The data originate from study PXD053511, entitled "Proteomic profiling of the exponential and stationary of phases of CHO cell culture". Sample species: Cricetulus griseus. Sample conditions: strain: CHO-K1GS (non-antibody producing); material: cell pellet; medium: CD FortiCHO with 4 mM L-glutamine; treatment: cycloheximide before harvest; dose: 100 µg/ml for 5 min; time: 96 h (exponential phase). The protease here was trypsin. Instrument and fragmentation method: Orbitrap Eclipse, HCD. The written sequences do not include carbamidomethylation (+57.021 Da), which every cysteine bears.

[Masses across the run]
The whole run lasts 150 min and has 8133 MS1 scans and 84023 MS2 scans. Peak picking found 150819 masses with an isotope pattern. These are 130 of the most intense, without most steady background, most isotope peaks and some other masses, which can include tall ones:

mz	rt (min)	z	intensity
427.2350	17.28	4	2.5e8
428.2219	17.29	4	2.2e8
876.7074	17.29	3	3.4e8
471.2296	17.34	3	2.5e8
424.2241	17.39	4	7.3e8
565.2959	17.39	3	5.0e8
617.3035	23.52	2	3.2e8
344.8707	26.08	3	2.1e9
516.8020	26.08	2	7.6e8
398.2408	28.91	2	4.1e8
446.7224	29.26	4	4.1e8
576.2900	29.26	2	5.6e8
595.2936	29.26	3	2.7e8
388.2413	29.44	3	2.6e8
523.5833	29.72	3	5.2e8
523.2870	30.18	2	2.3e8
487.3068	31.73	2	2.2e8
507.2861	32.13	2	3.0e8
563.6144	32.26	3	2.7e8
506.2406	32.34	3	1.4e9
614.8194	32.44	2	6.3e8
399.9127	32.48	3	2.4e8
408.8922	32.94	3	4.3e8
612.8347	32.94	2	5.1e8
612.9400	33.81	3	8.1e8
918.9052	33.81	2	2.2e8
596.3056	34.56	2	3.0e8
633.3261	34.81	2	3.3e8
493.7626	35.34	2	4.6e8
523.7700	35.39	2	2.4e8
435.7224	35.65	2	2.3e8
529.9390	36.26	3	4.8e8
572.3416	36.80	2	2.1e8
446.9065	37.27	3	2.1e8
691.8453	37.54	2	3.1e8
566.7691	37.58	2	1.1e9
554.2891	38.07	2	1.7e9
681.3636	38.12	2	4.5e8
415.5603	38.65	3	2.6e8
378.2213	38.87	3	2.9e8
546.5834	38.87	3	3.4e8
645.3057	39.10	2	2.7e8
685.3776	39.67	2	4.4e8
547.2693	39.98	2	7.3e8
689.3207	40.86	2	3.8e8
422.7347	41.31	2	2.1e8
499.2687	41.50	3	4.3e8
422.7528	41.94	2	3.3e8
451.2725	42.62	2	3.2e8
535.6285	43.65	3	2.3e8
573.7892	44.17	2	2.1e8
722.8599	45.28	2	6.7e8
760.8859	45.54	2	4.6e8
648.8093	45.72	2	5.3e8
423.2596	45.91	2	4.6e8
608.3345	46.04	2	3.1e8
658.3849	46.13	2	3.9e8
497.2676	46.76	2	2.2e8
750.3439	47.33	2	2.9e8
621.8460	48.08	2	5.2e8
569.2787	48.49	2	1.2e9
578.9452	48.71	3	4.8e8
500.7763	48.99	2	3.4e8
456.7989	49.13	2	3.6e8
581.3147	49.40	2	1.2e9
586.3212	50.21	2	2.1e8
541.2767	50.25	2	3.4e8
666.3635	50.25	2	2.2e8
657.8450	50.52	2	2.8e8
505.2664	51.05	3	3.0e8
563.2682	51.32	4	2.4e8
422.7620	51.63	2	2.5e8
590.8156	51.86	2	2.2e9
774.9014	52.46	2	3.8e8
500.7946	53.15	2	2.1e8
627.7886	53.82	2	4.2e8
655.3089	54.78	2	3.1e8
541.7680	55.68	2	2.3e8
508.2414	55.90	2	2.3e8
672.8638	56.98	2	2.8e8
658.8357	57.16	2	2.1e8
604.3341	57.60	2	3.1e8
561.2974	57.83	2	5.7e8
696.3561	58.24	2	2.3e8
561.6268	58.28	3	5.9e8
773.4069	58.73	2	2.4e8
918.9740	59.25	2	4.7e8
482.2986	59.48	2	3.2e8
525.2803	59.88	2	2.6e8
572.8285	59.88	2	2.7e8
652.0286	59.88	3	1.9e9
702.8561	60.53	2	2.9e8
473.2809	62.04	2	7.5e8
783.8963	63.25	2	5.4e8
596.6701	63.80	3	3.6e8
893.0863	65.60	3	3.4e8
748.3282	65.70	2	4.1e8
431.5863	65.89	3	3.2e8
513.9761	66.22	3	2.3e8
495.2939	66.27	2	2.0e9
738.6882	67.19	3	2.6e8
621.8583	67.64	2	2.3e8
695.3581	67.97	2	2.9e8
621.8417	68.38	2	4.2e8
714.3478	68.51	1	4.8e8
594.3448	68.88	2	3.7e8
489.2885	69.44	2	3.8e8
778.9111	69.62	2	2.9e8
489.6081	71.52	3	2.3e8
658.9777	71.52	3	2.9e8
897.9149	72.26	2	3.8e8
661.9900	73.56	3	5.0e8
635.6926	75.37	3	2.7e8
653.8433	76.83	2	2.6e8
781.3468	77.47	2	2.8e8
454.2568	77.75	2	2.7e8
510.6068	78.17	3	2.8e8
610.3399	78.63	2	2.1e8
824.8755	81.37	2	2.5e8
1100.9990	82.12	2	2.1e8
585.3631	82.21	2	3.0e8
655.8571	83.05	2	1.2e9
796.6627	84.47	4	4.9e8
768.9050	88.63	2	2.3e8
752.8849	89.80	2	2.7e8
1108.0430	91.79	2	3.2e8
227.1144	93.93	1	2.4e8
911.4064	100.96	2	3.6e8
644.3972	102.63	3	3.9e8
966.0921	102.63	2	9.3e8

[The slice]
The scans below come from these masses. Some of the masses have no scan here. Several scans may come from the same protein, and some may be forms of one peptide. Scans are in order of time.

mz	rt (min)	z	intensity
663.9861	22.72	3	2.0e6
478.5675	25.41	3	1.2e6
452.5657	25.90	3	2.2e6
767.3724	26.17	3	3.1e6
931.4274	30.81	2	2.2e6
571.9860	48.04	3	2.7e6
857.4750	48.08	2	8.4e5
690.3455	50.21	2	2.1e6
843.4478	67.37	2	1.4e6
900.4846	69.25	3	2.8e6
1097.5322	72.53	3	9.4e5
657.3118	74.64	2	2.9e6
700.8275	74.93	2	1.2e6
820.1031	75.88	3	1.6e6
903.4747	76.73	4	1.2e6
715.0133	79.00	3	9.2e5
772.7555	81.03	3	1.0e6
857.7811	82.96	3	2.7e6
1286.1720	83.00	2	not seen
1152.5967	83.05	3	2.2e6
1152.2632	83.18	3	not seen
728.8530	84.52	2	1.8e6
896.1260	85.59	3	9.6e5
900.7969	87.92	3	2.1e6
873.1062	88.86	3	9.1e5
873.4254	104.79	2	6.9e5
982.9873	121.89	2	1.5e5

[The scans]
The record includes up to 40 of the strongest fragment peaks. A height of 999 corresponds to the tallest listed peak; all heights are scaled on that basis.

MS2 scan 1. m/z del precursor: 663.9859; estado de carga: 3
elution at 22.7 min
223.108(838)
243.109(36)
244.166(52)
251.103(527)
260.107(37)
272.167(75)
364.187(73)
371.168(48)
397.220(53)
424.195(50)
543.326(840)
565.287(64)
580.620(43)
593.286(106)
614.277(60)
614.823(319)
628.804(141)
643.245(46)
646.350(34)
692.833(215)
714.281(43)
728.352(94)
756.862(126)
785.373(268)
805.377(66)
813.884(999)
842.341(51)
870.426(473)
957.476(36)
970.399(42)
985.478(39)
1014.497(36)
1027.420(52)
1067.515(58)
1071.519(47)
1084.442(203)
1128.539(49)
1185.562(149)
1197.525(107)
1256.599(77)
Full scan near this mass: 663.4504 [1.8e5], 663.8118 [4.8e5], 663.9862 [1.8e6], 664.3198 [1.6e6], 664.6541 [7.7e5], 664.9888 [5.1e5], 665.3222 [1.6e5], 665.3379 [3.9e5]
Ranking:
1. SYLGGGAGAAGGGGGGGGADPGNKK [0.99]
Protein: YY1 transcription factor (A0A8C2QH45)
Ions assigned: {"543.326": "y(5)", "272.167": "y(5)^2+", "957.476": "y(11)", "1014.497": "y(12)", "1071.519": "y(13)", "1128.539": "y(14)", "1185.562": "y(15)", "593.286": "y(15)^2+", "1256.599": "y(16)", "628.804": "y(16)^2+", "692.833": "y(18)^2+", "728.352": "y(19)^2+", "756.862": "y(20)^2+", "785.373": "y(21)^2+", "813.884": "y(22)^2+", "870.426": "y(23)^2+", "580.620": "y(23)^3+", "251.103": "b(2)", "364.187": "b(3)", "805.377": "b(10)", "223.108": "a(2)", "243.109": "int GGGA", "397.220": "int PGNK"}

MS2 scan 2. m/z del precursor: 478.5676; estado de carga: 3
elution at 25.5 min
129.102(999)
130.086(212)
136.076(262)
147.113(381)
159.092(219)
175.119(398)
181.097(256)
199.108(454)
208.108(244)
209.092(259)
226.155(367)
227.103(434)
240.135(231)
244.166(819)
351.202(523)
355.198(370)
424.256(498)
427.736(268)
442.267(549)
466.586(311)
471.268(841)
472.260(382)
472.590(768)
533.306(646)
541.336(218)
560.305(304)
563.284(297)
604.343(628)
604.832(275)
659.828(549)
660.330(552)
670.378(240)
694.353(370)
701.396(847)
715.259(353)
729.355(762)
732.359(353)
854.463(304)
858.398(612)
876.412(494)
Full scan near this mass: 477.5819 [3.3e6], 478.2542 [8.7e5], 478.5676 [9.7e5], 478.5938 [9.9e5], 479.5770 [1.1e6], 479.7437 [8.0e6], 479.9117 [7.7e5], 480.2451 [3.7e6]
Ranking:
1. QLYHNSMNEVAK [0.60]
Protein: Golgin subfamily B member 1 isoform X11 (Golgb1, A0A9J7JGC2), if the peptide is right
Ions assigned: {"147.113": "y(1)", "560.305": "y(5)", "129.102": "y(1)-H2O", "130.086": "y(1)-NH3", "136.076": "Imm-Y"}
Likely interfering peptide: QPPKEPSEVPTPK (3+, m/z 478.59): y(2) 244.166, y(4) 442.267, y(5) 541.336, y(6) 670.378, y(8) 854.463

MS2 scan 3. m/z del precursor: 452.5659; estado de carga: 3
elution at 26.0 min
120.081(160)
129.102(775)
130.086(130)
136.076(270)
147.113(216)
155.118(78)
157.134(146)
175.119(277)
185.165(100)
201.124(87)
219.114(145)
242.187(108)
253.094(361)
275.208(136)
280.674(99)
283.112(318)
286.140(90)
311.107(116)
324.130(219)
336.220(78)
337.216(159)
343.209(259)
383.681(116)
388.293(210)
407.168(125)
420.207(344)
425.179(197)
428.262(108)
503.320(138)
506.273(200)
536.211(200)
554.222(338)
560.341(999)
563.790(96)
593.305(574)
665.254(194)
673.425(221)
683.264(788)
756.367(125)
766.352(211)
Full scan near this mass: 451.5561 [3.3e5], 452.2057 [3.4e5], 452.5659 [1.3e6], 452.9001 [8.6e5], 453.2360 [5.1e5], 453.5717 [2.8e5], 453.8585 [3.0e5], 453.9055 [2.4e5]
Ranking:
1. DHATEELGDLKK [0.99]
Protein: Golgin subfamily B member 1 isoform X11 (Golgb1, A0A9J7JGC2)
Ions assigned: {"147.113": "y(1)", "275.208": "y(2)", "388.293": "y(3)", "503.320": "y(4)", "560.341": "y(5)", "280.674": "y(5)^2+", "673.425": "y(6)", "337.216": "y(6)^2+", "253.094": "b(2)", "324.130": "b(3)", "425.179": "b(4)", "554.222": "b(5)", "683.264": "b(6)", "129.102": "y(1)-H2O", "130.086": "y(1)-NH3", "407.168": "b(4)-H2O", "536.211": "b(5)-H2O", "665.254": "b(6)-H2O", "242.187": "int LK", "286.140": "int LGD"}

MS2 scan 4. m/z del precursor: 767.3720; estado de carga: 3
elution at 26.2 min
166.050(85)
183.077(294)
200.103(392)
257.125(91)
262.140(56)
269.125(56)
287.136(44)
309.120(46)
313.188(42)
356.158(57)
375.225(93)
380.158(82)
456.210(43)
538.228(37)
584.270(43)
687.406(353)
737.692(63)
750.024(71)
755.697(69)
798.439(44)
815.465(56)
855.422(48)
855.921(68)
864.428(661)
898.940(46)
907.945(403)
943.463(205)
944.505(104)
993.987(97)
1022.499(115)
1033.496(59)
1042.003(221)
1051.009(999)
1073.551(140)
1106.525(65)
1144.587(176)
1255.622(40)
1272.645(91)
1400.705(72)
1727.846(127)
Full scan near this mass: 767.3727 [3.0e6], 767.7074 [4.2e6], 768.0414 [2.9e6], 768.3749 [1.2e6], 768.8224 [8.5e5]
Ranking:
1. AQGGTASPTEQQAEEQPSKLDK [0.99]
Protein: Golgin subfamily B member 1 isoform X11 (Golgb1, A0A9J7JGC2)
Ions assigned: {"262.140": "y(2)", "375.225": "y(3)", "687.406": "y(6)", "815.465": "y(7)", "944.505": "y(8)", "1073.551": "y(9)", "1144.587": "y(10)", "1272.645": "y(11)", "1400.705": "y(12)", "1727.846": "y(15)", "864.428": "y(15)^2+", "907.945": "y(16)^2+", "943.463": "y(17)^2+", "993.987": "y(18)^2+", "1022.499": "y(19)^2+", "1051.009": "y(20)^2+", "200.103": "b(2)", "257.125": "b(3)", "798.439": "y(7)-NH3", "1255.622": "y(11)-NH3", "855.422": "y(15)-H2O^2+", "855.921": "y(15)-NH3^2+", "898.940": "y(16)-H2O^2+", "1042.003": "y(20)-H2O^2+", "1106.525": "y(21)-NH3^2+", "183.077": "b(2)-NH3", "287.136": "int GGTA", "313.188": "int PSK", "456.210": "int PTEQ", "584.270": "int PTEQQ"}

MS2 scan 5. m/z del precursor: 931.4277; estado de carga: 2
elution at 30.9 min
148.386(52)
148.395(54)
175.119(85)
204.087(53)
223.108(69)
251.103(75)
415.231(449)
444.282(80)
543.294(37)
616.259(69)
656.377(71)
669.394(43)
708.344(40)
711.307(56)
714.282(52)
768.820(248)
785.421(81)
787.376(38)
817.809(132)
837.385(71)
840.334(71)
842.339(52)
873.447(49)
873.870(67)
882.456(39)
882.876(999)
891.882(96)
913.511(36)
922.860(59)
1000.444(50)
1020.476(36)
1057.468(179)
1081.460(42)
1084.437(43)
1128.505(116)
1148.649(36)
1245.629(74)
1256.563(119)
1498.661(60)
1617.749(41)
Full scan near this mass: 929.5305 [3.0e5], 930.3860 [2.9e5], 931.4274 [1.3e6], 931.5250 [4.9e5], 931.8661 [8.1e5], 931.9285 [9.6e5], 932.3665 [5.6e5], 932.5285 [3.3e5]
Against scan 1, the neutral mass is about 128.10 Da lighter. Shared peaks include that scan's b(2). Moved by the same mass: scan 1's y(5) to 415.231 (y(4) here), y(14) to 1000.444 (y(13) here), y(15) to 1057.468 (y(14) here), y(16) to 1128.505 (y(15) here).
Ranking:
1. SYLGGGAGAAGGGGGGGGADPGNK [0.90]
Protein: YY1 transcription factor (A0A8C2QH45)
Ions assigned: {"415.231": "y(4)", "1000.444": "y(13)", "1057.468": "y(14)", "1128.505": "y(15)", "1256.563": "y(17)", "1498.661": "y(21)", "251.103": "b(2)", "787.376": "b(10)-H2O", "223.108": "a(2)"}

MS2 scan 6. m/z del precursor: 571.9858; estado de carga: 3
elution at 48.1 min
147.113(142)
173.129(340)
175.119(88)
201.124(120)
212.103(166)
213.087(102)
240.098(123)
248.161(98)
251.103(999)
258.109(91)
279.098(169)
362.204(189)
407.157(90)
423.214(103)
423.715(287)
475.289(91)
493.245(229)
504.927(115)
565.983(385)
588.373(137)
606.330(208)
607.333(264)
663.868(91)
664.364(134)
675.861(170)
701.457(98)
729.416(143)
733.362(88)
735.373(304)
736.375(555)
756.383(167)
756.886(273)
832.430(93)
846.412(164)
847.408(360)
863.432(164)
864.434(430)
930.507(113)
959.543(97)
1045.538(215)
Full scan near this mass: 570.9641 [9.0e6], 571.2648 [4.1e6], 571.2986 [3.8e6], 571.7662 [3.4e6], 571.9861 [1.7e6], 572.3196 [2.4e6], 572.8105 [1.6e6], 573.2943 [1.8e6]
Ranking:
1. QQLQEKEELINTLK [0.90]
Protein: Golgin subfamily B member 1 isoform X11 (Golgb1, A0A9J7JGC2)
Ions assigned: {"147.113": "y(1)", "475.289": "y(4)", "588.373": "y(5)", "701.457": "y(6)", "959.543": "y(8)", "729.416": "y(12)^2+", "663.868": "y(11)-H2O^2+", "664.364": "y(11)-NH3^2+", "240.098": "b(2)-NH3", "565.983": "parent-H2O^3+"}
Likely interfering peptide: DYQELMNTK (2+, m/z 571.26): y(2) 248.161, b(2) 279.098, y(3) 362.204, b(3) 407.157, y(4) 493.245, y(5) 606.330, y(6) 735.373, y(7) 863.432

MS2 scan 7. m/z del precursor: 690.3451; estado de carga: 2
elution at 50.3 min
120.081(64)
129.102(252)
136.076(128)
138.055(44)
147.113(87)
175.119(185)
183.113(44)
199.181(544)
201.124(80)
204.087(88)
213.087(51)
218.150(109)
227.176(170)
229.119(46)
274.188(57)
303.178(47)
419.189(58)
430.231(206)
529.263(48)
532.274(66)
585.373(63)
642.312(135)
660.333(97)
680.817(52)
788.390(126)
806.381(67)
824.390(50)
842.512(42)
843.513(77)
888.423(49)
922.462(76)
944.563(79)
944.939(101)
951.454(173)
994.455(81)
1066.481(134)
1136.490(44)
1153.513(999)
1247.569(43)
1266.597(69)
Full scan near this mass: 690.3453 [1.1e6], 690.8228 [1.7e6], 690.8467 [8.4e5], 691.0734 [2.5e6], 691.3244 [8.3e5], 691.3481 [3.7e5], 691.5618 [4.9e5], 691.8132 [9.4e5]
Ranking:
1. IISDYQQLEDR [0.99]
Protein: Golgin subfamily B member 1 isoform X11 (Golgb1, A0A9J7JGC2)
Ions assigned: {"175.119": "y(1)", "419.189": "y(3)", "532.274": "y(4)", "660.333": "y(5)", "788.390": "y(6)", "951.454": "y(7)", "1066.481": "y(8)", "1153.513": "y(9)", "1266.597": "y(10)", "227.176": "b(2)", "1136.490": "y(9)-NH3", "199.181": "a(2)", "183.113": "int IS-H2O", "201.124": "int IS", "136.076": "Imm-Y"}

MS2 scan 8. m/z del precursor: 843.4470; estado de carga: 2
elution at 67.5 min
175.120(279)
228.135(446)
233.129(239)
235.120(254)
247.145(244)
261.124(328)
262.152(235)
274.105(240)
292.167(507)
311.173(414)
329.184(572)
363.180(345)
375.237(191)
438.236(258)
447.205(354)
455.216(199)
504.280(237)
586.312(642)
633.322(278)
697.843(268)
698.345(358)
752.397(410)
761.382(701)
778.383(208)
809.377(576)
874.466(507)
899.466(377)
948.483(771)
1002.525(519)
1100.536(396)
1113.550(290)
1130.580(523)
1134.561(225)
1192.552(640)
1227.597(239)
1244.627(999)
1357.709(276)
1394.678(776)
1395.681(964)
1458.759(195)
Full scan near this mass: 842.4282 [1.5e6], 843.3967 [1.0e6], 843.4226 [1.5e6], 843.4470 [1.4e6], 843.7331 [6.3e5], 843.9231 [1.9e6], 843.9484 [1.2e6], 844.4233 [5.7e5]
Ranking:
1. INTLNQQIQEELSR [0.99]
Protein: Golgin subfamily B member 1 isoform X11 (Golgb1, A0A9J7JGC2)
Ions assigned: {"175.120": "y(1)", "262.152": "y(2)", "375.237": "y(3)", "504.280": "y(4)", "633.322": "y(5)", "761.382": "y(6)", "874.466": "y(7)", "1002.525": "y(8)", "1130.580": "y(9)", "1244.627": "y(10)", "1357.709": "y(11)", "1458.759": "y(12)", "228.135": "b(2)", "329.184": "b(3)", "1113.550": "y(9)-NH3", "1227.597": "y(10)-NH3", "311.173": "b(3)-H2O"}
Likely interfering peptide: KYPYWPHQPIEDL (2+, m/z 843.42): b(2) 292.167, y(5) 586.312, y(8) 948.483, b(8) 1100.536, y(9) 1134.561, y(11) 1394.678

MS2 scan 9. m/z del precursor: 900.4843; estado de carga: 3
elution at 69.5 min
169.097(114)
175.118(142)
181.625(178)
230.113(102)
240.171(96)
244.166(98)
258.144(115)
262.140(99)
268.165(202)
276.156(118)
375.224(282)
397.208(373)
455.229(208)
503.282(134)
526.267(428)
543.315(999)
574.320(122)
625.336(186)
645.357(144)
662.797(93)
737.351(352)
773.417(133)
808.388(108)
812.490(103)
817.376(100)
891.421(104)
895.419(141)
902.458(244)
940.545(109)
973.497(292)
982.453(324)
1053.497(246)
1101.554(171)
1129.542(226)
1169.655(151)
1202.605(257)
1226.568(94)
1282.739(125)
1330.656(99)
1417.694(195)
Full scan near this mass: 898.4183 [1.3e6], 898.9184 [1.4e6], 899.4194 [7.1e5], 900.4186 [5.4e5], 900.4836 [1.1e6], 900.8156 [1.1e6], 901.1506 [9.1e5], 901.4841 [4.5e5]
Ranking:
1. KELINTLQTQLSQTQAEQAAQLDK [0.99]
Protein: Golgin subfamily B member 1 isoform X11 (Golgb1, A0A9J7JGC2)
Ions assigned: {"262.140": "y(2)", "375.224": "y(3)", "503.282": "y(4)", "574.320": "y(5)", "645.357": "y(6)", "773.417": "y(7)", "902.458": "y(8)", "973.497": "y(9)", "1101.554": "y(10)", "1202.605": "y(11)", "1330.656": "y(12)", "1417.694": "y(13)", "258.144": "b(2)", "812.490": "b(7)", "940.545": "b(8)", "1169.655": "b(10)", "1282.739": "b(11)"}

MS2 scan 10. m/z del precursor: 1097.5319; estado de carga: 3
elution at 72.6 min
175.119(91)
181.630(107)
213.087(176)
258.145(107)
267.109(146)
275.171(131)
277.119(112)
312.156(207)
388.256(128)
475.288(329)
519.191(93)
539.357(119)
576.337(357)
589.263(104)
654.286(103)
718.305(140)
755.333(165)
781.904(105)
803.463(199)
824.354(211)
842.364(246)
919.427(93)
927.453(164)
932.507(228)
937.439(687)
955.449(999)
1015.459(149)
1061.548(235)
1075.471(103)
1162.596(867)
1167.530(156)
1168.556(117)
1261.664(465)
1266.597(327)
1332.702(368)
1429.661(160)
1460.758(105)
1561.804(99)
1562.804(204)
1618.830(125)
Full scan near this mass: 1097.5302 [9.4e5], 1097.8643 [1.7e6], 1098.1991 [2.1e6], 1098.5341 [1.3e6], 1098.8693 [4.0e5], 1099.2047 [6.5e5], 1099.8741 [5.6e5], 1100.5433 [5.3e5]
Ranking:
1. HETASQTSLPDVYNEGTQAVTEENITSLQK [0.99]
Protein: Golgin subfamily B member 1 isoform X11 (Golgb1, A0A9J7JGC2)
Ions assigned: {"275.171": "y(2)", "388.256": "y(3)", "475.288": "y(4)", "576.337": "y(5)", "803.463": "y(7)", "932.507": "y(8)", "1061.548": "y(9)", "1162.596": "y(10)", "1261.664": "y(11)", "1332.702": "y(12)", "1460.758": "y(13)", "1561.804": "y(14)", "1618.830": "y(15)", "267.109": "b(2)", "654.286": "b(6)", "755.333": "b(7)", "842.364": "b(8)", "955.449": "b(9)", "1167.530": "b(11)", "1266.597": "b(12)", "1429.661": "b(13)", "1015.459": "b(19)^2+", "258.145": "y(2)-NH3", "824.354": "b(8)-H2O", "937.439": "b(9)-H2O", "927.453": "a(9)", "213.087": "int PD", "312.156": "int PDV", "589.263": "int PDVYN", "718.305": "int PDVYNE"}

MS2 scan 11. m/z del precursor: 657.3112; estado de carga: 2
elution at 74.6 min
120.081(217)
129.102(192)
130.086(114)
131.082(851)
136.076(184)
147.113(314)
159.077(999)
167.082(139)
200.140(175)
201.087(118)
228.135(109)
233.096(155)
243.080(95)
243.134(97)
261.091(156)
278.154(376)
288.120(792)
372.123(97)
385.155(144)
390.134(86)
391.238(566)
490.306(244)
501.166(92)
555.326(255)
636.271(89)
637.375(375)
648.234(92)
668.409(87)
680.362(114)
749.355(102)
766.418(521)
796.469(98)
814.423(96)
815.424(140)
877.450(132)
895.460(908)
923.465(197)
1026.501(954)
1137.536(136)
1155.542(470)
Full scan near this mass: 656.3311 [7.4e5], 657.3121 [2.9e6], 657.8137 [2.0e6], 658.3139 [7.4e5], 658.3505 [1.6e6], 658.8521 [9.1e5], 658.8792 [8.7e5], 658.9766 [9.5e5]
Ranking:
1. SAEMEEFVLMK [0.99]
Protein: Golgin subfamily B member 1 isoform X11 (Golgb1, A0A9J7JGC2)
Ions assigned: {"147.113": "y(1)", "278.154": "y(2)", "391.238": "y(3)", "490.306": "y(4)", "637.375": "y(5)", "766.418": "y(6)", "895.460": "y(7)", "1026.501": "y(8)", "1155.542": "y(9)", "159.077": "b(2)", "288.120": "b(3)", "129.102": "y(1)-H2O", "130.086": "y(1)-NH3", "877.450": "y(7)-H2O", "1137.536": "y(9)-H2O", "131.082": "a(2)", "201.087": "int AE", "233.096": "int EM-CO", "243.080": "int EM-H2O", "261.091": "int EM", "372.123": "int EME-H2O", "390.134": "int EME", "120.081": "Imm-F"}

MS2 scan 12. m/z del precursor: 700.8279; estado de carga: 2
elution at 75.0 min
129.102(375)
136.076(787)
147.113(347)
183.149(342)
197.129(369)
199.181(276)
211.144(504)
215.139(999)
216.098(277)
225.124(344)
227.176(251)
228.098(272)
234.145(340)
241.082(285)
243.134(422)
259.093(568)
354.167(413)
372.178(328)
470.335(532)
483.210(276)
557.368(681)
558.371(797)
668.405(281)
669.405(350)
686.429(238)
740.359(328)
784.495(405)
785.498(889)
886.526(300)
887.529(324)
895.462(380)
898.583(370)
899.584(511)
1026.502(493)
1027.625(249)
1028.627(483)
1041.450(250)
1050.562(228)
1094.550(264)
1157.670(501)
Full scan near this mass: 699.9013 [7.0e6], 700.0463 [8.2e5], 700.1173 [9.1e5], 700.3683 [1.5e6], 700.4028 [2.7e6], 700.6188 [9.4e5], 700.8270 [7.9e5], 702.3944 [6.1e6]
Compared with scan 11, this peptide measures about 87.03 Da heavier. Shared peaks include scan 11's y(1), y(7) and y(8).
Ranking:
1. SSAEMEEFVLMK [0.90]
Protein: Golgin subfamily B member 1 isoform X11 (Golgb1, A0A9J7JGC2)
Ions assigned: {"147.113": "y(1)", "895.462": "y(7)", "1026.502": "y(8)", "129.102": "y(1)-H2O", "228.098": "b(3)-H2O"}

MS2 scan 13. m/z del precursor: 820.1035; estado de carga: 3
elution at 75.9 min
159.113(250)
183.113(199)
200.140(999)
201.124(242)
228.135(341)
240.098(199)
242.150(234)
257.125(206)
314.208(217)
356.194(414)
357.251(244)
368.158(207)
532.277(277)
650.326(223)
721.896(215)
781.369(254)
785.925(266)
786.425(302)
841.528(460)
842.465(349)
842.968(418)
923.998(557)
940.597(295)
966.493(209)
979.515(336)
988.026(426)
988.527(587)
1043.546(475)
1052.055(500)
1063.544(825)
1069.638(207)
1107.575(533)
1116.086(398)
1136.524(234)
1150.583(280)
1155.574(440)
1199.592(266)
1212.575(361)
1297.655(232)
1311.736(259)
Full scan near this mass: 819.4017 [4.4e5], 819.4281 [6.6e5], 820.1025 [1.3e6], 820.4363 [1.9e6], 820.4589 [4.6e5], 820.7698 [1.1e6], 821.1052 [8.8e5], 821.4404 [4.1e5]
Ranking:
1. NLQQQYLQMNQEVTNLRPLK [0.99]
Protein: Golgin subfamily B member 1 isoform X11 (Golgb1, A0A9J7JGC2)
Ions assigned: {"357.251": "y(3)", "841.528": "y(7)", "940.597": "y(8)", "1069.638": "y(9)", "1311.736": "y(11)", "721.896": "y(12)^2+", "785.925": "y(13)^2+", "842.465": "y(14)^2+", "923.998": "y(15)^2+", "988.026": "y(16)^2+", "1052.055": "y(17)^2+", "1116.086": "y(18)^2+", "228.135": "b(2)", "356.194": "b(3)", "979.515": "y(16)-NH3^2+", "1043.546": "y(17)-NH3^2+", "1107.575": "y(18)-NH3^2+", "200.140": "a(2)", "183.113": "int VT-H2O", "201.124": "int VT", "242.150": "int LQ", "257.125": "int QQ", "786.425": "y(13)^2+ iso1", "842.968": "y(14)^2+ iso1", "988.527": "y(16)^2+ iso1"}

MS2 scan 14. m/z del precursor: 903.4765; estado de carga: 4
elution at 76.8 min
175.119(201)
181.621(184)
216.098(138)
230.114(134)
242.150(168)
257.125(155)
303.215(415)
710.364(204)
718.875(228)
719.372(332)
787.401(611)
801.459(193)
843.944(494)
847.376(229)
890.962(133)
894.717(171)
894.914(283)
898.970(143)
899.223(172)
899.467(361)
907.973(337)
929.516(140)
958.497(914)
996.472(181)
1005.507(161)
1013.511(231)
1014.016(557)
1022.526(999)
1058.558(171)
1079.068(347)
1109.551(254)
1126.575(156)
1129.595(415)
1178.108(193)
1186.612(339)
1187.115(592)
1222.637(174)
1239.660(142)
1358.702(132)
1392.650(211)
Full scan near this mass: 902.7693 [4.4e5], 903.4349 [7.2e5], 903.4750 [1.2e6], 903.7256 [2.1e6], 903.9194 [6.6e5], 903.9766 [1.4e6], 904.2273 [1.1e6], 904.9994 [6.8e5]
Ranking:
1. QQLQEKEELINTLQTQLSQTQAEQAAQLDKR [0.99]
Protein: Golgin subfamily B member 1 isoform X11 (Golgb1, A0A9J7JGC2)
Ions assigned: {"175.119": "y(1)", "303.215": "y(2)", "801.459": "y(7)", "929.516": "y(8)", "1058.558": "y(9)", "1129.595": "y(10)", "1358.702": "y(12)", "787.401": "y(14)^2+", "843.944": "y(15)^2+", "907.973": "y(16)^2+", "958.497": "y(17)^2+", "1022.526": "y(18)^2+", "1079.068": "y(19)^2+", "1186.612": "y(21)^2+", "257.125": "b(2)", "1126.575": "b(9)", "1239.660": "b(10)", "898.970": "b(15)^2+", "899.467": "y(16)-NH3^2+", "1013.511": "y(18)-H2O^2+", "1014.016": "y(18)-NH3^2+", "1178.108": "y(21)-NH3^2+", "996.472": "b(8)-NH3", "1109.551": "b(9)-NH3", "1222.637": "b(10)-NH3", "718.875": "b(12)-H2O^2+", "719.372": "b(12)-NH3^2+", "899.223": "parent-NH3^4+", "216.098": "int NT", "230.114": "int QT", "242.150": "int QL", "1187.115": "y(21)^2+ iso1"}

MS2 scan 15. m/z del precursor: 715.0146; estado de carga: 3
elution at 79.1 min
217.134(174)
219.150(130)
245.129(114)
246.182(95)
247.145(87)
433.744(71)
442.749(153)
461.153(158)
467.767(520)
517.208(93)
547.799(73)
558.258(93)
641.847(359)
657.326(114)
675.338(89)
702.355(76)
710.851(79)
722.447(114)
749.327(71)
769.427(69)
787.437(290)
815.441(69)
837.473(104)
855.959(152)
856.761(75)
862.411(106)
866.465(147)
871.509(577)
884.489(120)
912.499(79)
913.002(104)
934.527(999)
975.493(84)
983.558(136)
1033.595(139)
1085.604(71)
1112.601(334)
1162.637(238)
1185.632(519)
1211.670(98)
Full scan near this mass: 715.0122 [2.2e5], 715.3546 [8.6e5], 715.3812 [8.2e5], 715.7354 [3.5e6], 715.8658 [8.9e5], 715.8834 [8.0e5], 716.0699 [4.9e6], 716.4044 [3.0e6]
Ranking:
1. SHDDINNYLQQLDQLNGR [0.55]
Protein: Golgin subfamily B member 1 isoform X11 (Golgb1, A0A9J7JGC2), if the peptide is right
Ions assigned: {"702.355": "y(6)", "815.441": "y(7)"}

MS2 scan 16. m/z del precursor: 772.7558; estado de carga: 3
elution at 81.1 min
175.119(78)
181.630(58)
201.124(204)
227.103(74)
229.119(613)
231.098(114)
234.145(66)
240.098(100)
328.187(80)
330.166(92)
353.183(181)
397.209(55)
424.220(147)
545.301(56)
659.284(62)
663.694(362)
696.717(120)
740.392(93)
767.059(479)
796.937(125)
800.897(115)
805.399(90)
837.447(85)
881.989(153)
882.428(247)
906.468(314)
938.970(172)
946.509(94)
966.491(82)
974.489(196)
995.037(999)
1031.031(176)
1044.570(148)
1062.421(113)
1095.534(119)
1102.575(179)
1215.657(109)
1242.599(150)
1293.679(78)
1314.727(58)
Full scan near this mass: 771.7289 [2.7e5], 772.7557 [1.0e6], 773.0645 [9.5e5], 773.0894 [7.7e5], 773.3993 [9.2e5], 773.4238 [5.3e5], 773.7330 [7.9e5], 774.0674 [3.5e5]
Ranking:
1. VEVPEGILSVTSAKPGISETFR [0.90]
Protein: Golgin subfamily B member 1 isoform X11 (Golgb1, A0A9J7JGC2)
Ions assigned: {"175.119": "y(1)", "906.468": "y(8)", "1293.679": "y(12)", "740.392": "y(14)^2+", "796.937": "y(15)^2+", "881.989": "y(17)^2+", "946.509": "y(18)^2+", "995.037": "y(19)^2+", "663.694": "y(19)^3+", "1044.570": "y(20)^2+", "696.717": "y(20)^3+", "229.119": "b(2)", "328.187": "b(3)", "201.124": "a(2)", "227.103": "int PE", "231.098": "int ET", "330.166": "int ISE", "397.209": "int PEGI"}
Likely interfering peptide: QQLALYTEKFEEFQNTLSK (3+, m/z 773.06): y(2) 234.145, y(7) 837.447, y(8) 966.491, y(9) 1095.534, y(10) 1242.599

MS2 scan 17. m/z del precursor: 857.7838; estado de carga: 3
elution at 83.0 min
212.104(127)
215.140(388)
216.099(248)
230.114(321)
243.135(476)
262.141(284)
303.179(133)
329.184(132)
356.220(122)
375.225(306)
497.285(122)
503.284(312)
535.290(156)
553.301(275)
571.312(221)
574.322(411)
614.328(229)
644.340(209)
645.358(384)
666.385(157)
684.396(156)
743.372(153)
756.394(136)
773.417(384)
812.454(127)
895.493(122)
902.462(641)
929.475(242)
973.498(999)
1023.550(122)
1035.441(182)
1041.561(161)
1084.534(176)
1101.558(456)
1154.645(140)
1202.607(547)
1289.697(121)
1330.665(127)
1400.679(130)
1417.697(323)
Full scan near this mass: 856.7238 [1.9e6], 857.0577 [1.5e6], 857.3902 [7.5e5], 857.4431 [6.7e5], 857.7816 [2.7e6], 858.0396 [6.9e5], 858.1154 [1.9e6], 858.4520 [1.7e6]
Compared with scan 9, this peptide measures about 128.10 Da lighter. Recurring here: that scan's y(6), y(7), y(8), y(9), y(10), y(11), y(12) and y(13). Moved by the same mass: scan 9's b(7) to 684.396 (b(6) here), b(8) to 812.454 (b(7) here), b(10) to 1041.561 (b(9) here), b(11) to 1154.645 (b(10) here).
Ranking:
1. ELINTLQTQLSQTQAEQAAQLDK [0.98]
Protein: Golgin subfamily B member 1 isoform X11 (Golgb1, A0A9J7JGC2)
Ions assigned: {"262.141": "y(2)", "375.225": "y(3)", "503.284": "y(4)", "574.322": "y(5)", "645.358": "y(6)", "773.417": "y(7)", "902.462": "y(8)", "973.498": "y(9)", "1101.558": "y(10)", "1202.607": "y(11)", "1330.665": "y(12)", "1417.697": "y(13)", "243.135": "b(2)", "356.220": "b(3)", "571.312": "b(5)", "684.396": "b(6)", "812.454": "b(7)", "1041.561": "b(9)", "1154.645": "b(10)", "756.394": "y(7)-NH3", "1084.534": "y(10)-NH3", "1400.679": "y(13)-NH3", "553.301": "b(5)-H2O", "666.385": "b(6)-H2O", "895.493": "b(8)-H2O", "1023.550": "b(9)-H2O", "215.140": "a(2)", "212.104": "int QT-H2O", "216.099": "int NT", "230.114": "int QT", "329.184": "int INT"}

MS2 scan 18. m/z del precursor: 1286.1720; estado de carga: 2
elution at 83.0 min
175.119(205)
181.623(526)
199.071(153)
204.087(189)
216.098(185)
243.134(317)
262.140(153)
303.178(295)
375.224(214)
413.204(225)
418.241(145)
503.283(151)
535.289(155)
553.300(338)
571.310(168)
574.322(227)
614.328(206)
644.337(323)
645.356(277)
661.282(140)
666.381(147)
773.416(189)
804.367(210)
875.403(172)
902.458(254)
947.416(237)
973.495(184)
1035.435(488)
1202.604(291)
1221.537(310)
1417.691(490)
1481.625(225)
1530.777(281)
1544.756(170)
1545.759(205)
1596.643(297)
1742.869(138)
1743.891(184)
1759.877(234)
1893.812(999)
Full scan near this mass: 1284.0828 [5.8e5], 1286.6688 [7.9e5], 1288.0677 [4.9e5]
Same neutral mass as scan 17, in a different charge state and at about the same time. The peaks in common include scan 17's y(4), y(5), y(6), y(7), y(8), y(9), y(11) and y(13).
Ranking:
1. ELINTLQTQLSQTQAEQAAQLDK [0.99]
Protein: Golgin subfamily B member 1 isoform X11 (Golgb1, A0A9J7JGC2)
Ions assigned: {"262.140": "y(2)", "375.224": "y(3)", "503.283": "y(4)", "574.322": "y(5)", "645.356": "y(6)", "773.416": "y(7)", "902.458": "y(8)", "973.495": "y(9)", "1202.604": "y(11)", "1417.691": "y(13)", "1530.777": "y(14)", "1759.877": "y(16)", "243.134": "b(2)", "571.310": "b(5)", "1742.869": "y(16)-NH3", "553.300": "b(5)-H2O", "666.381": "b(6)-H2O"}

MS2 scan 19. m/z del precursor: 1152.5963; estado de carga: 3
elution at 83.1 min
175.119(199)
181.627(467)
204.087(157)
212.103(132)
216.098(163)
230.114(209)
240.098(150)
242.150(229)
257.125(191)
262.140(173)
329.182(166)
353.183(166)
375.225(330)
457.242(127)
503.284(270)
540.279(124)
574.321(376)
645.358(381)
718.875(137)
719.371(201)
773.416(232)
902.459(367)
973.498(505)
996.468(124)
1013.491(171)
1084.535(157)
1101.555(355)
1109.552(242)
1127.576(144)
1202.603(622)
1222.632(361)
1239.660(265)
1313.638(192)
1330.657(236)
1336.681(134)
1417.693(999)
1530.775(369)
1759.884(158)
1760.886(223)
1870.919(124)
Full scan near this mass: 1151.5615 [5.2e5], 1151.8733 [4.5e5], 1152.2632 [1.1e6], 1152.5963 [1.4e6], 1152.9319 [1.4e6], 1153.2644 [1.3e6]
Ranking:
1. QQLQEKEELINTLQTQLSQTQAEQAAQLDK via the M+1 peak [0.95]
Protein: Golgin subfamily B member 1 isoform X11 (Golgb1, A0A9J7JGC2)
Ions assigned: {"262.140": "y(2)", "375.225": "y(3)", "503.284": "y(4)", "574.321": "y(5)", "645.358": "y(6)", "773.416": "y(7)", "902.459": "y(8)", "973.498": "y(9)", "1101.555": "y(10)", "1202.603": "y(11)", "1330.657": "y(12)", "1417.693": "y(13)", "1530.775": "y(14)", "1759.884": "y(16)", "257.125": "b(2)", "1013.491": "b(8)", "1239.660": "b(10)", "1084.535": "y(10)-NH3", "1313.638": "y(12)-NH3", "1870.919": "y(17)-NH3", "240.098": "b(2)-NH3", "353.183": "b(3)-NH3", "996.468": "b(8)-NH3", "1109.552": "b(9)-NH3", "1222.632": "b(10)-NH3", "1336.681": "b(11)-NH3", "718.875": "b(12)-H2O^2+", "719.371": "b(12)-NH3^2+", "212.103": "int QT-H2O", "216.098": "int NT", "230.114": "int QT", "242.150": "int QL", "329.182": "int INT", "457.242": "int NTLQ", "1760.886": "y(16) iso1"}

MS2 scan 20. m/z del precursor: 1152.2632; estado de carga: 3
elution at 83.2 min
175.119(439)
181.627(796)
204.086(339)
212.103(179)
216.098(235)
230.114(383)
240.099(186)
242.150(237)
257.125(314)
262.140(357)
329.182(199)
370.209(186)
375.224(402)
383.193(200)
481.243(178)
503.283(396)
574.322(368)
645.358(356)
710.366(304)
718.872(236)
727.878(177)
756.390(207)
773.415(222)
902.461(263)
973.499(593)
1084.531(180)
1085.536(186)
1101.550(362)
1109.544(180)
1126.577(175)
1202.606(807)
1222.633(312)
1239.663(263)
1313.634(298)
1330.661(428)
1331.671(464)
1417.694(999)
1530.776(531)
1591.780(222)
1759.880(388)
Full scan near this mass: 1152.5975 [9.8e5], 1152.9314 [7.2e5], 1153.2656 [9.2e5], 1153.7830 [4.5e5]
Compared with scan 14, this peptide measures about 156.11 Da lighter. Shared peaks include that scan's b(2), b(9) and b(10). Shifted by that mass: that scan's y(7) to 645.358 (y(6) here), y(8) to 773.415 (y(7) here), y(9) to 902.461 (y(8) here), y(10) to 973.499 (y(9) here), y(12) to 1202.606 (y(11) here).
Ranking:
1. QQLQEKEELINTLQTQLSQTQAEQAAQLDK [0.99]
Protein: Golgin subfamily B member 1 isoform X11 (Golgb1, A0A9J7JGC2)
Ions assigned: {"262.140": "y(2)", "375.224": "y(3)", "503.283": "y(4)", "574.322": "y(5)", "645.358": "y(6)", "773.415": "y(7)", "902.461": "y(8)", "973.499": "y(9)", "1101.550": "y(10)", "1202.606": "y(11)", "1330.661": "y(12)", "1417.694": "y(13)", "1530.776": "y(14)", "1759.880": "y(16)", "257.125": "b(2)", "370.209": "b(3)", "1126.577": "b(9)", "1239.663": "b(10)", "727.878": "b(12)^2+", "756.390": "y(7)-NH3", "1084.531": "y(10)-NH3", "1313.634": "y(12)-NH3", "240.099": "b(2)-NH3", "481.243": "b(4)-NH3", "1109.544": "b(9)-NH3", "1222.633": "b(10)-NH3", "718.872": "b(12)-H2O^2+", "212.103": "int QT-H2O", "216.098": "int NT", "230.114": "int QT", "242.150": "int QL", "329.182": "int INT", "1085.536": "y(10)-NH3 iso1", "1331.671": "y(12) iso1"}

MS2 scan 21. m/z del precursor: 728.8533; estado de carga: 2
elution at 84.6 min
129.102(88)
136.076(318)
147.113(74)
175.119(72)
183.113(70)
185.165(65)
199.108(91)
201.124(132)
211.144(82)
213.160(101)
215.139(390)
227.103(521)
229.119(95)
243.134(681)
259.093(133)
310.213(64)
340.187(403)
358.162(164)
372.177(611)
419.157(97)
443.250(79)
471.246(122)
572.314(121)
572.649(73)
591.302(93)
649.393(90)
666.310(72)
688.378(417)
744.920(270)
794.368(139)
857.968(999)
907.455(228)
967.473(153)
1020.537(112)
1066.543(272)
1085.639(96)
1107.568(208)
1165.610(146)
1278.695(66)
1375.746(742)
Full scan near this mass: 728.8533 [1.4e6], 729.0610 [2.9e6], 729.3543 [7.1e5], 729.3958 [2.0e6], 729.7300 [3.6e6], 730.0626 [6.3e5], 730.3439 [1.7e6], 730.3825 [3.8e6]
Ranking:
1. DAYSLLQEQFDK [0.90]
Protein: Golgin subfamily B member 1 isoform X11 (Golgb1, A0A9J7JGC2)
Ions assigned: {"147.113": "y(1)", "666.310": "y(5)", "794.368": "y(6)", "907.455": "y(7)", "1020.537": "y(8)", "1107.568": "y(9)", "129.102": "y(1)-H2O", "419.157": "b(4)-H2O", "136.076": "Imm-Y"}
Likely interfering peptide: IEEVPELPLVVEDKVEGYK (3+, m/z 729.06): b(2) 243.134, b(3) 372.177, b(4) 471.246, y(8) 967.473, y(9) 1066.543, y(10) 1165.610, y(11) 1278.695, y(12) 1375.746

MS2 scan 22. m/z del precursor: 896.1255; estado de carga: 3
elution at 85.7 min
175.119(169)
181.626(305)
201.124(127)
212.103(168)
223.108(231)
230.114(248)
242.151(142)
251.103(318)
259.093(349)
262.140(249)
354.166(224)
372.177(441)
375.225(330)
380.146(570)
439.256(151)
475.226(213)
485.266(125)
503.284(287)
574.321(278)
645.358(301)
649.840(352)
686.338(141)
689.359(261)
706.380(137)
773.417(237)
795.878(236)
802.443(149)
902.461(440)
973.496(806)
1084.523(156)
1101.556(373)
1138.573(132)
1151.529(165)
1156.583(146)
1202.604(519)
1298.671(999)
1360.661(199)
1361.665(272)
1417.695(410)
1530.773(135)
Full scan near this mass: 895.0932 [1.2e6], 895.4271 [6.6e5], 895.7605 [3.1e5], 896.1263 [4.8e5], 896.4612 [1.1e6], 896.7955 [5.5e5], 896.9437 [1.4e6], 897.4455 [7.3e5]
Ranking:
1. EELINSLQTQLSQTQAEQAAQLDK [0.99]
Protein: a variant or close relative of Golgin subfamily B member 1 isoform X11 (Golgb1, A0A9J7JGC2)
Ions assigned: {"262.140": "y(2)", "375.225": "y(3)", "503.284": "y(4)", "574.321": "y(5)", "645.358": "y(6)", "773.417": "y(7)", "902.461": "y(8)", "973.496": "y(9)", "1101.556": "y(10)", "1202.604": "y(11)", "1417.695": "y(13)", "1530.773": "y(14)", "259.093": "b(2)", "372.177": "b(3)", "485.266": "b(4)", "686.338": "b(6)", "1156.583": "b(10)", "1084.523": "y(10)-NH3", "354.166": "b(3)-H2O", "1138.573": "b(10)-H2O", "201.124": "int SL", "212.103": "int QT-H2O", "230.114": "int QT", "242.151": "int LQ"}

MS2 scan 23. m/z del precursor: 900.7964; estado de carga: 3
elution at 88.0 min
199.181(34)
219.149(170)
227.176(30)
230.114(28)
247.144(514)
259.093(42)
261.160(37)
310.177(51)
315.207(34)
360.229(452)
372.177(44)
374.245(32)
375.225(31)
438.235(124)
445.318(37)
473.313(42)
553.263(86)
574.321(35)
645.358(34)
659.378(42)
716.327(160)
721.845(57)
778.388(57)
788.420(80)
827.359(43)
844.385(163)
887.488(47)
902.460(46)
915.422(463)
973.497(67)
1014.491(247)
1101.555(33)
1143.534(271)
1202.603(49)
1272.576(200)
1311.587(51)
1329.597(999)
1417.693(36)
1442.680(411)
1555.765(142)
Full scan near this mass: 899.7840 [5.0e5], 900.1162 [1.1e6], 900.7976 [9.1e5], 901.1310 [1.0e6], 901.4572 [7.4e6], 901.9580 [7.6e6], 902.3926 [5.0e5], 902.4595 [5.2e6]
Compared with scan 17, the neutral mass is about 129.04 Da heavier. The peaks in common include scan 17's y(3), y(5), y(6), y(8), y(9), y(10), y(11) and y(13). Moved by the same mass: that scan's b(2) to 372.177 (b(3) here).
Ranking:
1. EELINTLQTQLSQTQAEQAAQLDK [0.90]
Protein: Golgin subfamily B member 1 isoform X11 (Golgb1, A0A9J7JGC2)
Ions assigned: {"375.225": "y(3)", "574.321": "y(5)", "645.358": "y(6)", "902.460": "y(8)", "973.497": "y(9)", "1101.555": "y(10)", "1202.603": "y(11)", "1417.693": "y(13)", "259.093": "b(2)", "372.177": "b(3)"}

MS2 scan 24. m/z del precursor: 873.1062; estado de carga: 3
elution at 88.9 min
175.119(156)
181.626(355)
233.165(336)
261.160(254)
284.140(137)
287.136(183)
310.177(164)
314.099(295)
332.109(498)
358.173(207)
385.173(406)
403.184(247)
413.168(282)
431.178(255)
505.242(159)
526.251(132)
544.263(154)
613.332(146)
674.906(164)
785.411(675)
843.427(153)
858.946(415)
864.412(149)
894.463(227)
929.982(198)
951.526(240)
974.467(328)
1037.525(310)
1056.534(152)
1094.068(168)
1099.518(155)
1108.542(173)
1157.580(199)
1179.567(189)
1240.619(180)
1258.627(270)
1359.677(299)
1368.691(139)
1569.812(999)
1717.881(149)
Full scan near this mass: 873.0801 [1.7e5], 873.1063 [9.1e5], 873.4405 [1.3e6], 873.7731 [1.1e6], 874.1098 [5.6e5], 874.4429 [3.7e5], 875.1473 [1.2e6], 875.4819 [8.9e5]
Ranking:
1. ESDVLSQAAFPLTTTENSLSHLEK [0.99]
Protein: Golgin subfamily B member 1 isoform X11 (Golgb1, A0A9J7JGC2)
Ions assigned: {"613.332": "y(5)", "1056.534": "y(9)", "1157.580": "y(10)", "1569.812": "y(14)", "785.411": "y(14)^2+", "858.946": "y(15)^2+", "894.463": "y(16)^2+", "929.982": "y(17)^2+", "1037.525": "y(19)^2+", "1094.068": "y(20)^2+", "332.109": "b(3)", "431.178": "b(4)", "544.263": "b(5)", "1258.627": "b(12)", "1359.677": "b(13)", "314.099": "b(3)-H2O", "413.168": "b(4)-H2O", "526.251": "b(5)-H2O", "1240.619": "b(12)-H2O", "403.184": "a(4)", "287.136": "int SQA", "358.173": "int SQAA"}

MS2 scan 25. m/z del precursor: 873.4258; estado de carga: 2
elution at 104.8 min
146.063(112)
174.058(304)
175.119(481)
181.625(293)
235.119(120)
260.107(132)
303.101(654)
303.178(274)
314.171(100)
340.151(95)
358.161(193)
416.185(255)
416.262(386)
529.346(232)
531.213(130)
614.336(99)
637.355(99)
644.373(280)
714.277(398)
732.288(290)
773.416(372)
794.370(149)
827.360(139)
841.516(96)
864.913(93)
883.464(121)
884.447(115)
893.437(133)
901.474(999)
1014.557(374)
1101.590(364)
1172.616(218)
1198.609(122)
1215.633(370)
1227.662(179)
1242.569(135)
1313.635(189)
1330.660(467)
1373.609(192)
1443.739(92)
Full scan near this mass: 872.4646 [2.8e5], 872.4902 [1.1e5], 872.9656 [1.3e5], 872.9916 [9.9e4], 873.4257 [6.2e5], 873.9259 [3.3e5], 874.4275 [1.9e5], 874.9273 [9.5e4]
Ranking:
1. (ac)-MELDNSIQEDILQR [0.99]
Protein: Golgin subfamily B member 1 isoform X11 (Golgb1, A0A9J7JGC2)
Ions assigned: {"175.119": "y(1)", "303.178": "y(2)", "416.262": "y(3)", "529.346": "y(4)", "644.373": "y(5)", "773.416": "y(6)", "901.474": "y(7)", "1014.557": "y(8)", "1101.590": "y(9)", "1215.633": "y(10)", "1330.660": "y(11)", "1443.739": "y(12)", "174.058": "b(1)", "303.101": "b(2)", "416.185": "b(3)", "531.213": "b(4)", "732.288": "b(6)", "883.464": "y(7)-H2O", "884.447": "y(7)-NH3", "1198.609": "y(10)-NH3", "1313.635": "y(11)-NH3", "714.277": "b(6)-H2O", "827.360": "b(7)-H2O", "146.063": "a(1)", "864.913": "parent-NH3^2+", "340.151": "int ELD-H2O", "358.161": "int ELD"}

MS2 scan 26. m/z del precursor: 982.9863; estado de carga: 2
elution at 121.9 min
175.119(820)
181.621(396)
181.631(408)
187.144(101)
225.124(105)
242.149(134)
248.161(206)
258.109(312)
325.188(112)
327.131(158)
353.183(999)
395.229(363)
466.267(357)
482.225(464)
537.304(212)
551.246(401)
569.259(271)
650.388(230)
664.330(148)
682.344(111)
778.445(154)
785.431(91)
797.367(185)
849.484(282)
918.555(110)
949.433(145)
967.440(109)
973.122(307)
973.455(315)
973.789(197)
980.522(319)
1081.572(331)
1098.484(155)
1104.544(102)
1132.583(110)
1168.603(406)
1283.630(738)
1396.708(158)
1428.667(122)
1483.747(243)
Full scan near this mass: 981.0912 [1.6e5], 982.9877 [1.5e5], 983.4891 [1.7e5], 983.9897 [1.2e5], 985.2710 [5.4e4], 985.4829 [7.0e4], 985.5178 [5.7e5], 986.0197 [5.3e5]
Ranking:
1. (pyro)-QLQESLDSTMAQLAAFTK [0.99]
Protein: Golgin subfamily B member 1 isoform X11 (Golgb1, A0A9J7JGC2)
Ions assigned: {"248.161": "y(2)", "395.229": "y(3)", "466.267": "y(4)", "537.304": "y(5)", "650.388": "y(6)", "778.445": "y(7)", "849.484": "y(8)", "980.522": "y(9)", "1081.572": "y(10)", "1168.603": "y(11)", "1283.630": "y(12)", "1396.708": "y(13)", "1483.747": "y(14)", "225.124": "b(2)", "353.183": "b(3)", "482.225": "b(4)", "569.259": "b(5)", "682.344": "b(6)", "797.367": "b(7)", "1428.667": "b(13)", "551.246": "b(5)-H2O", "664.330": "b(6)-H2O", "967.440": "b(9)-H2O", "1098.484": "b(10)-H2O", "325.188": "a(3)", "242.149": "int LQ", "258.109": "int QE"}

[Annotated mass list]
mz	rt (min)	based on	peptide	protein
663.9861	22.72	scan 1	SYLGGGAGAAGGGGGGGGADPGNKK	YY1 transcription factor (A0A8C2QH45)
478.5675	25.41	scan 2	QLYHNSMNEVAK (uncertain)	Golgb1, if the peptide is right
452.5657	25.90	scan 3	DHATEELGDLKK	Golgb1
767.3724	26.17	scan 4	AQGGTASPTEQQAEEQPSKLDK	Golgb1
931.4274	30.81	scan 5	SYLGGGAGAAGGGGGGGGADPGNK	YY1 transcription factor (A0A8C2QH45)
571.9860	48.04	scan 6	QQLQEKEELINTLK	Golgb1
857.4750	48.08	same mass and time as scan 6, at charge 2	QQLQEKEELINTLK	Golgb1
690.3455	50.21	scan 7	IISDYQQLEDR	Golgb1
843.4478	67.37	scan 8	INTLNQQIQEELSR	Golgb1
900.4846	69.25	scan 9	KELINTLQTQLSQTQAEQAAQLDK	Golgb1
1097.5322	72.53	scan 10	HETASQTSLPDVYNEGTQAVTEENITSLQK	Golgb1
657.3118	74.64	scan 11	SAEMEEFVLMK	Golgb1
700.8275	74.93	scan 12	SSAEMEEFVLMK	Golgb1
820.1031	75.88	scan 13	NLQQQYLQMNQEVTNLRPLK	Golgb1
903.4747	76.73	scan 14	QQLQEKEELINTLQTQLSQTQAEQAAQLDKR	Golgb1
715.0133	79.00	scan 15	SHDDINNYLQQLDQLNGR (uncertain)	Golgb1, if the peptide is right
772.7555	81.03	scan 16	VEVPEGILSVTSAKPGISETFR	Golgb1
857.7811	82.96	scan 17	ELINTLQTQLSQTQAEQAAQLDK	Golgb1
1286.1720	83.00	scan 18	ELINTLQTQLSQTQAEQAAQLDK	Golgb1
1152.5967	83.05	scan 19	QQLQEKEELINTLQTQLSQTQAEQAAQLDK via the M+1 peak	Golgb1
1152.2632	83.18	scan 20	QQLQEKEELINTLQTQLSQTQAEQAAQLDK	Golgb1
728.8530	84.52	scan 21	DAYSLLQEQFDK	Golgb1
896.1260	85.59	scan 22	EELINSLQTQLSQTQAEQAAQLDK	a variant or close relative of Golgb1
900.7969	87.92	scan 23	EELINTLQTQLSQTQAEQAAQLDK	Golgb1
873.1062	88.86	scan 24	ESDVLSQAAFPLTTTENSLSHLEK	Golgb1
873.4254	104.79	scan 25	(ac)-MELDNSIQEDILQR	Golgb1
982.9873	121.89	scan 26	(pyro)-QLQESLDSTMAQLAAFTK	Golgb1

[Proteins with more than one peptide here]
- Scans 1 and 5: 2 peptides of YY1 transcription factor (A0A8C2QH45). These scans cover residues 202-226 of its 436 residues.
- Scans 3, 4, 6, 7, 8, 9, 10, 11, 12, 13, 14, 16, 17, 18, 19, 20, 21, 22, 23, 24, 25 and 26: 20 peptides of Golgin subfamily B member 1 isoform X11 (Golgb1, A0A9J7JGC2) or of its close relatives. Scans 2 and 15 may belong here too.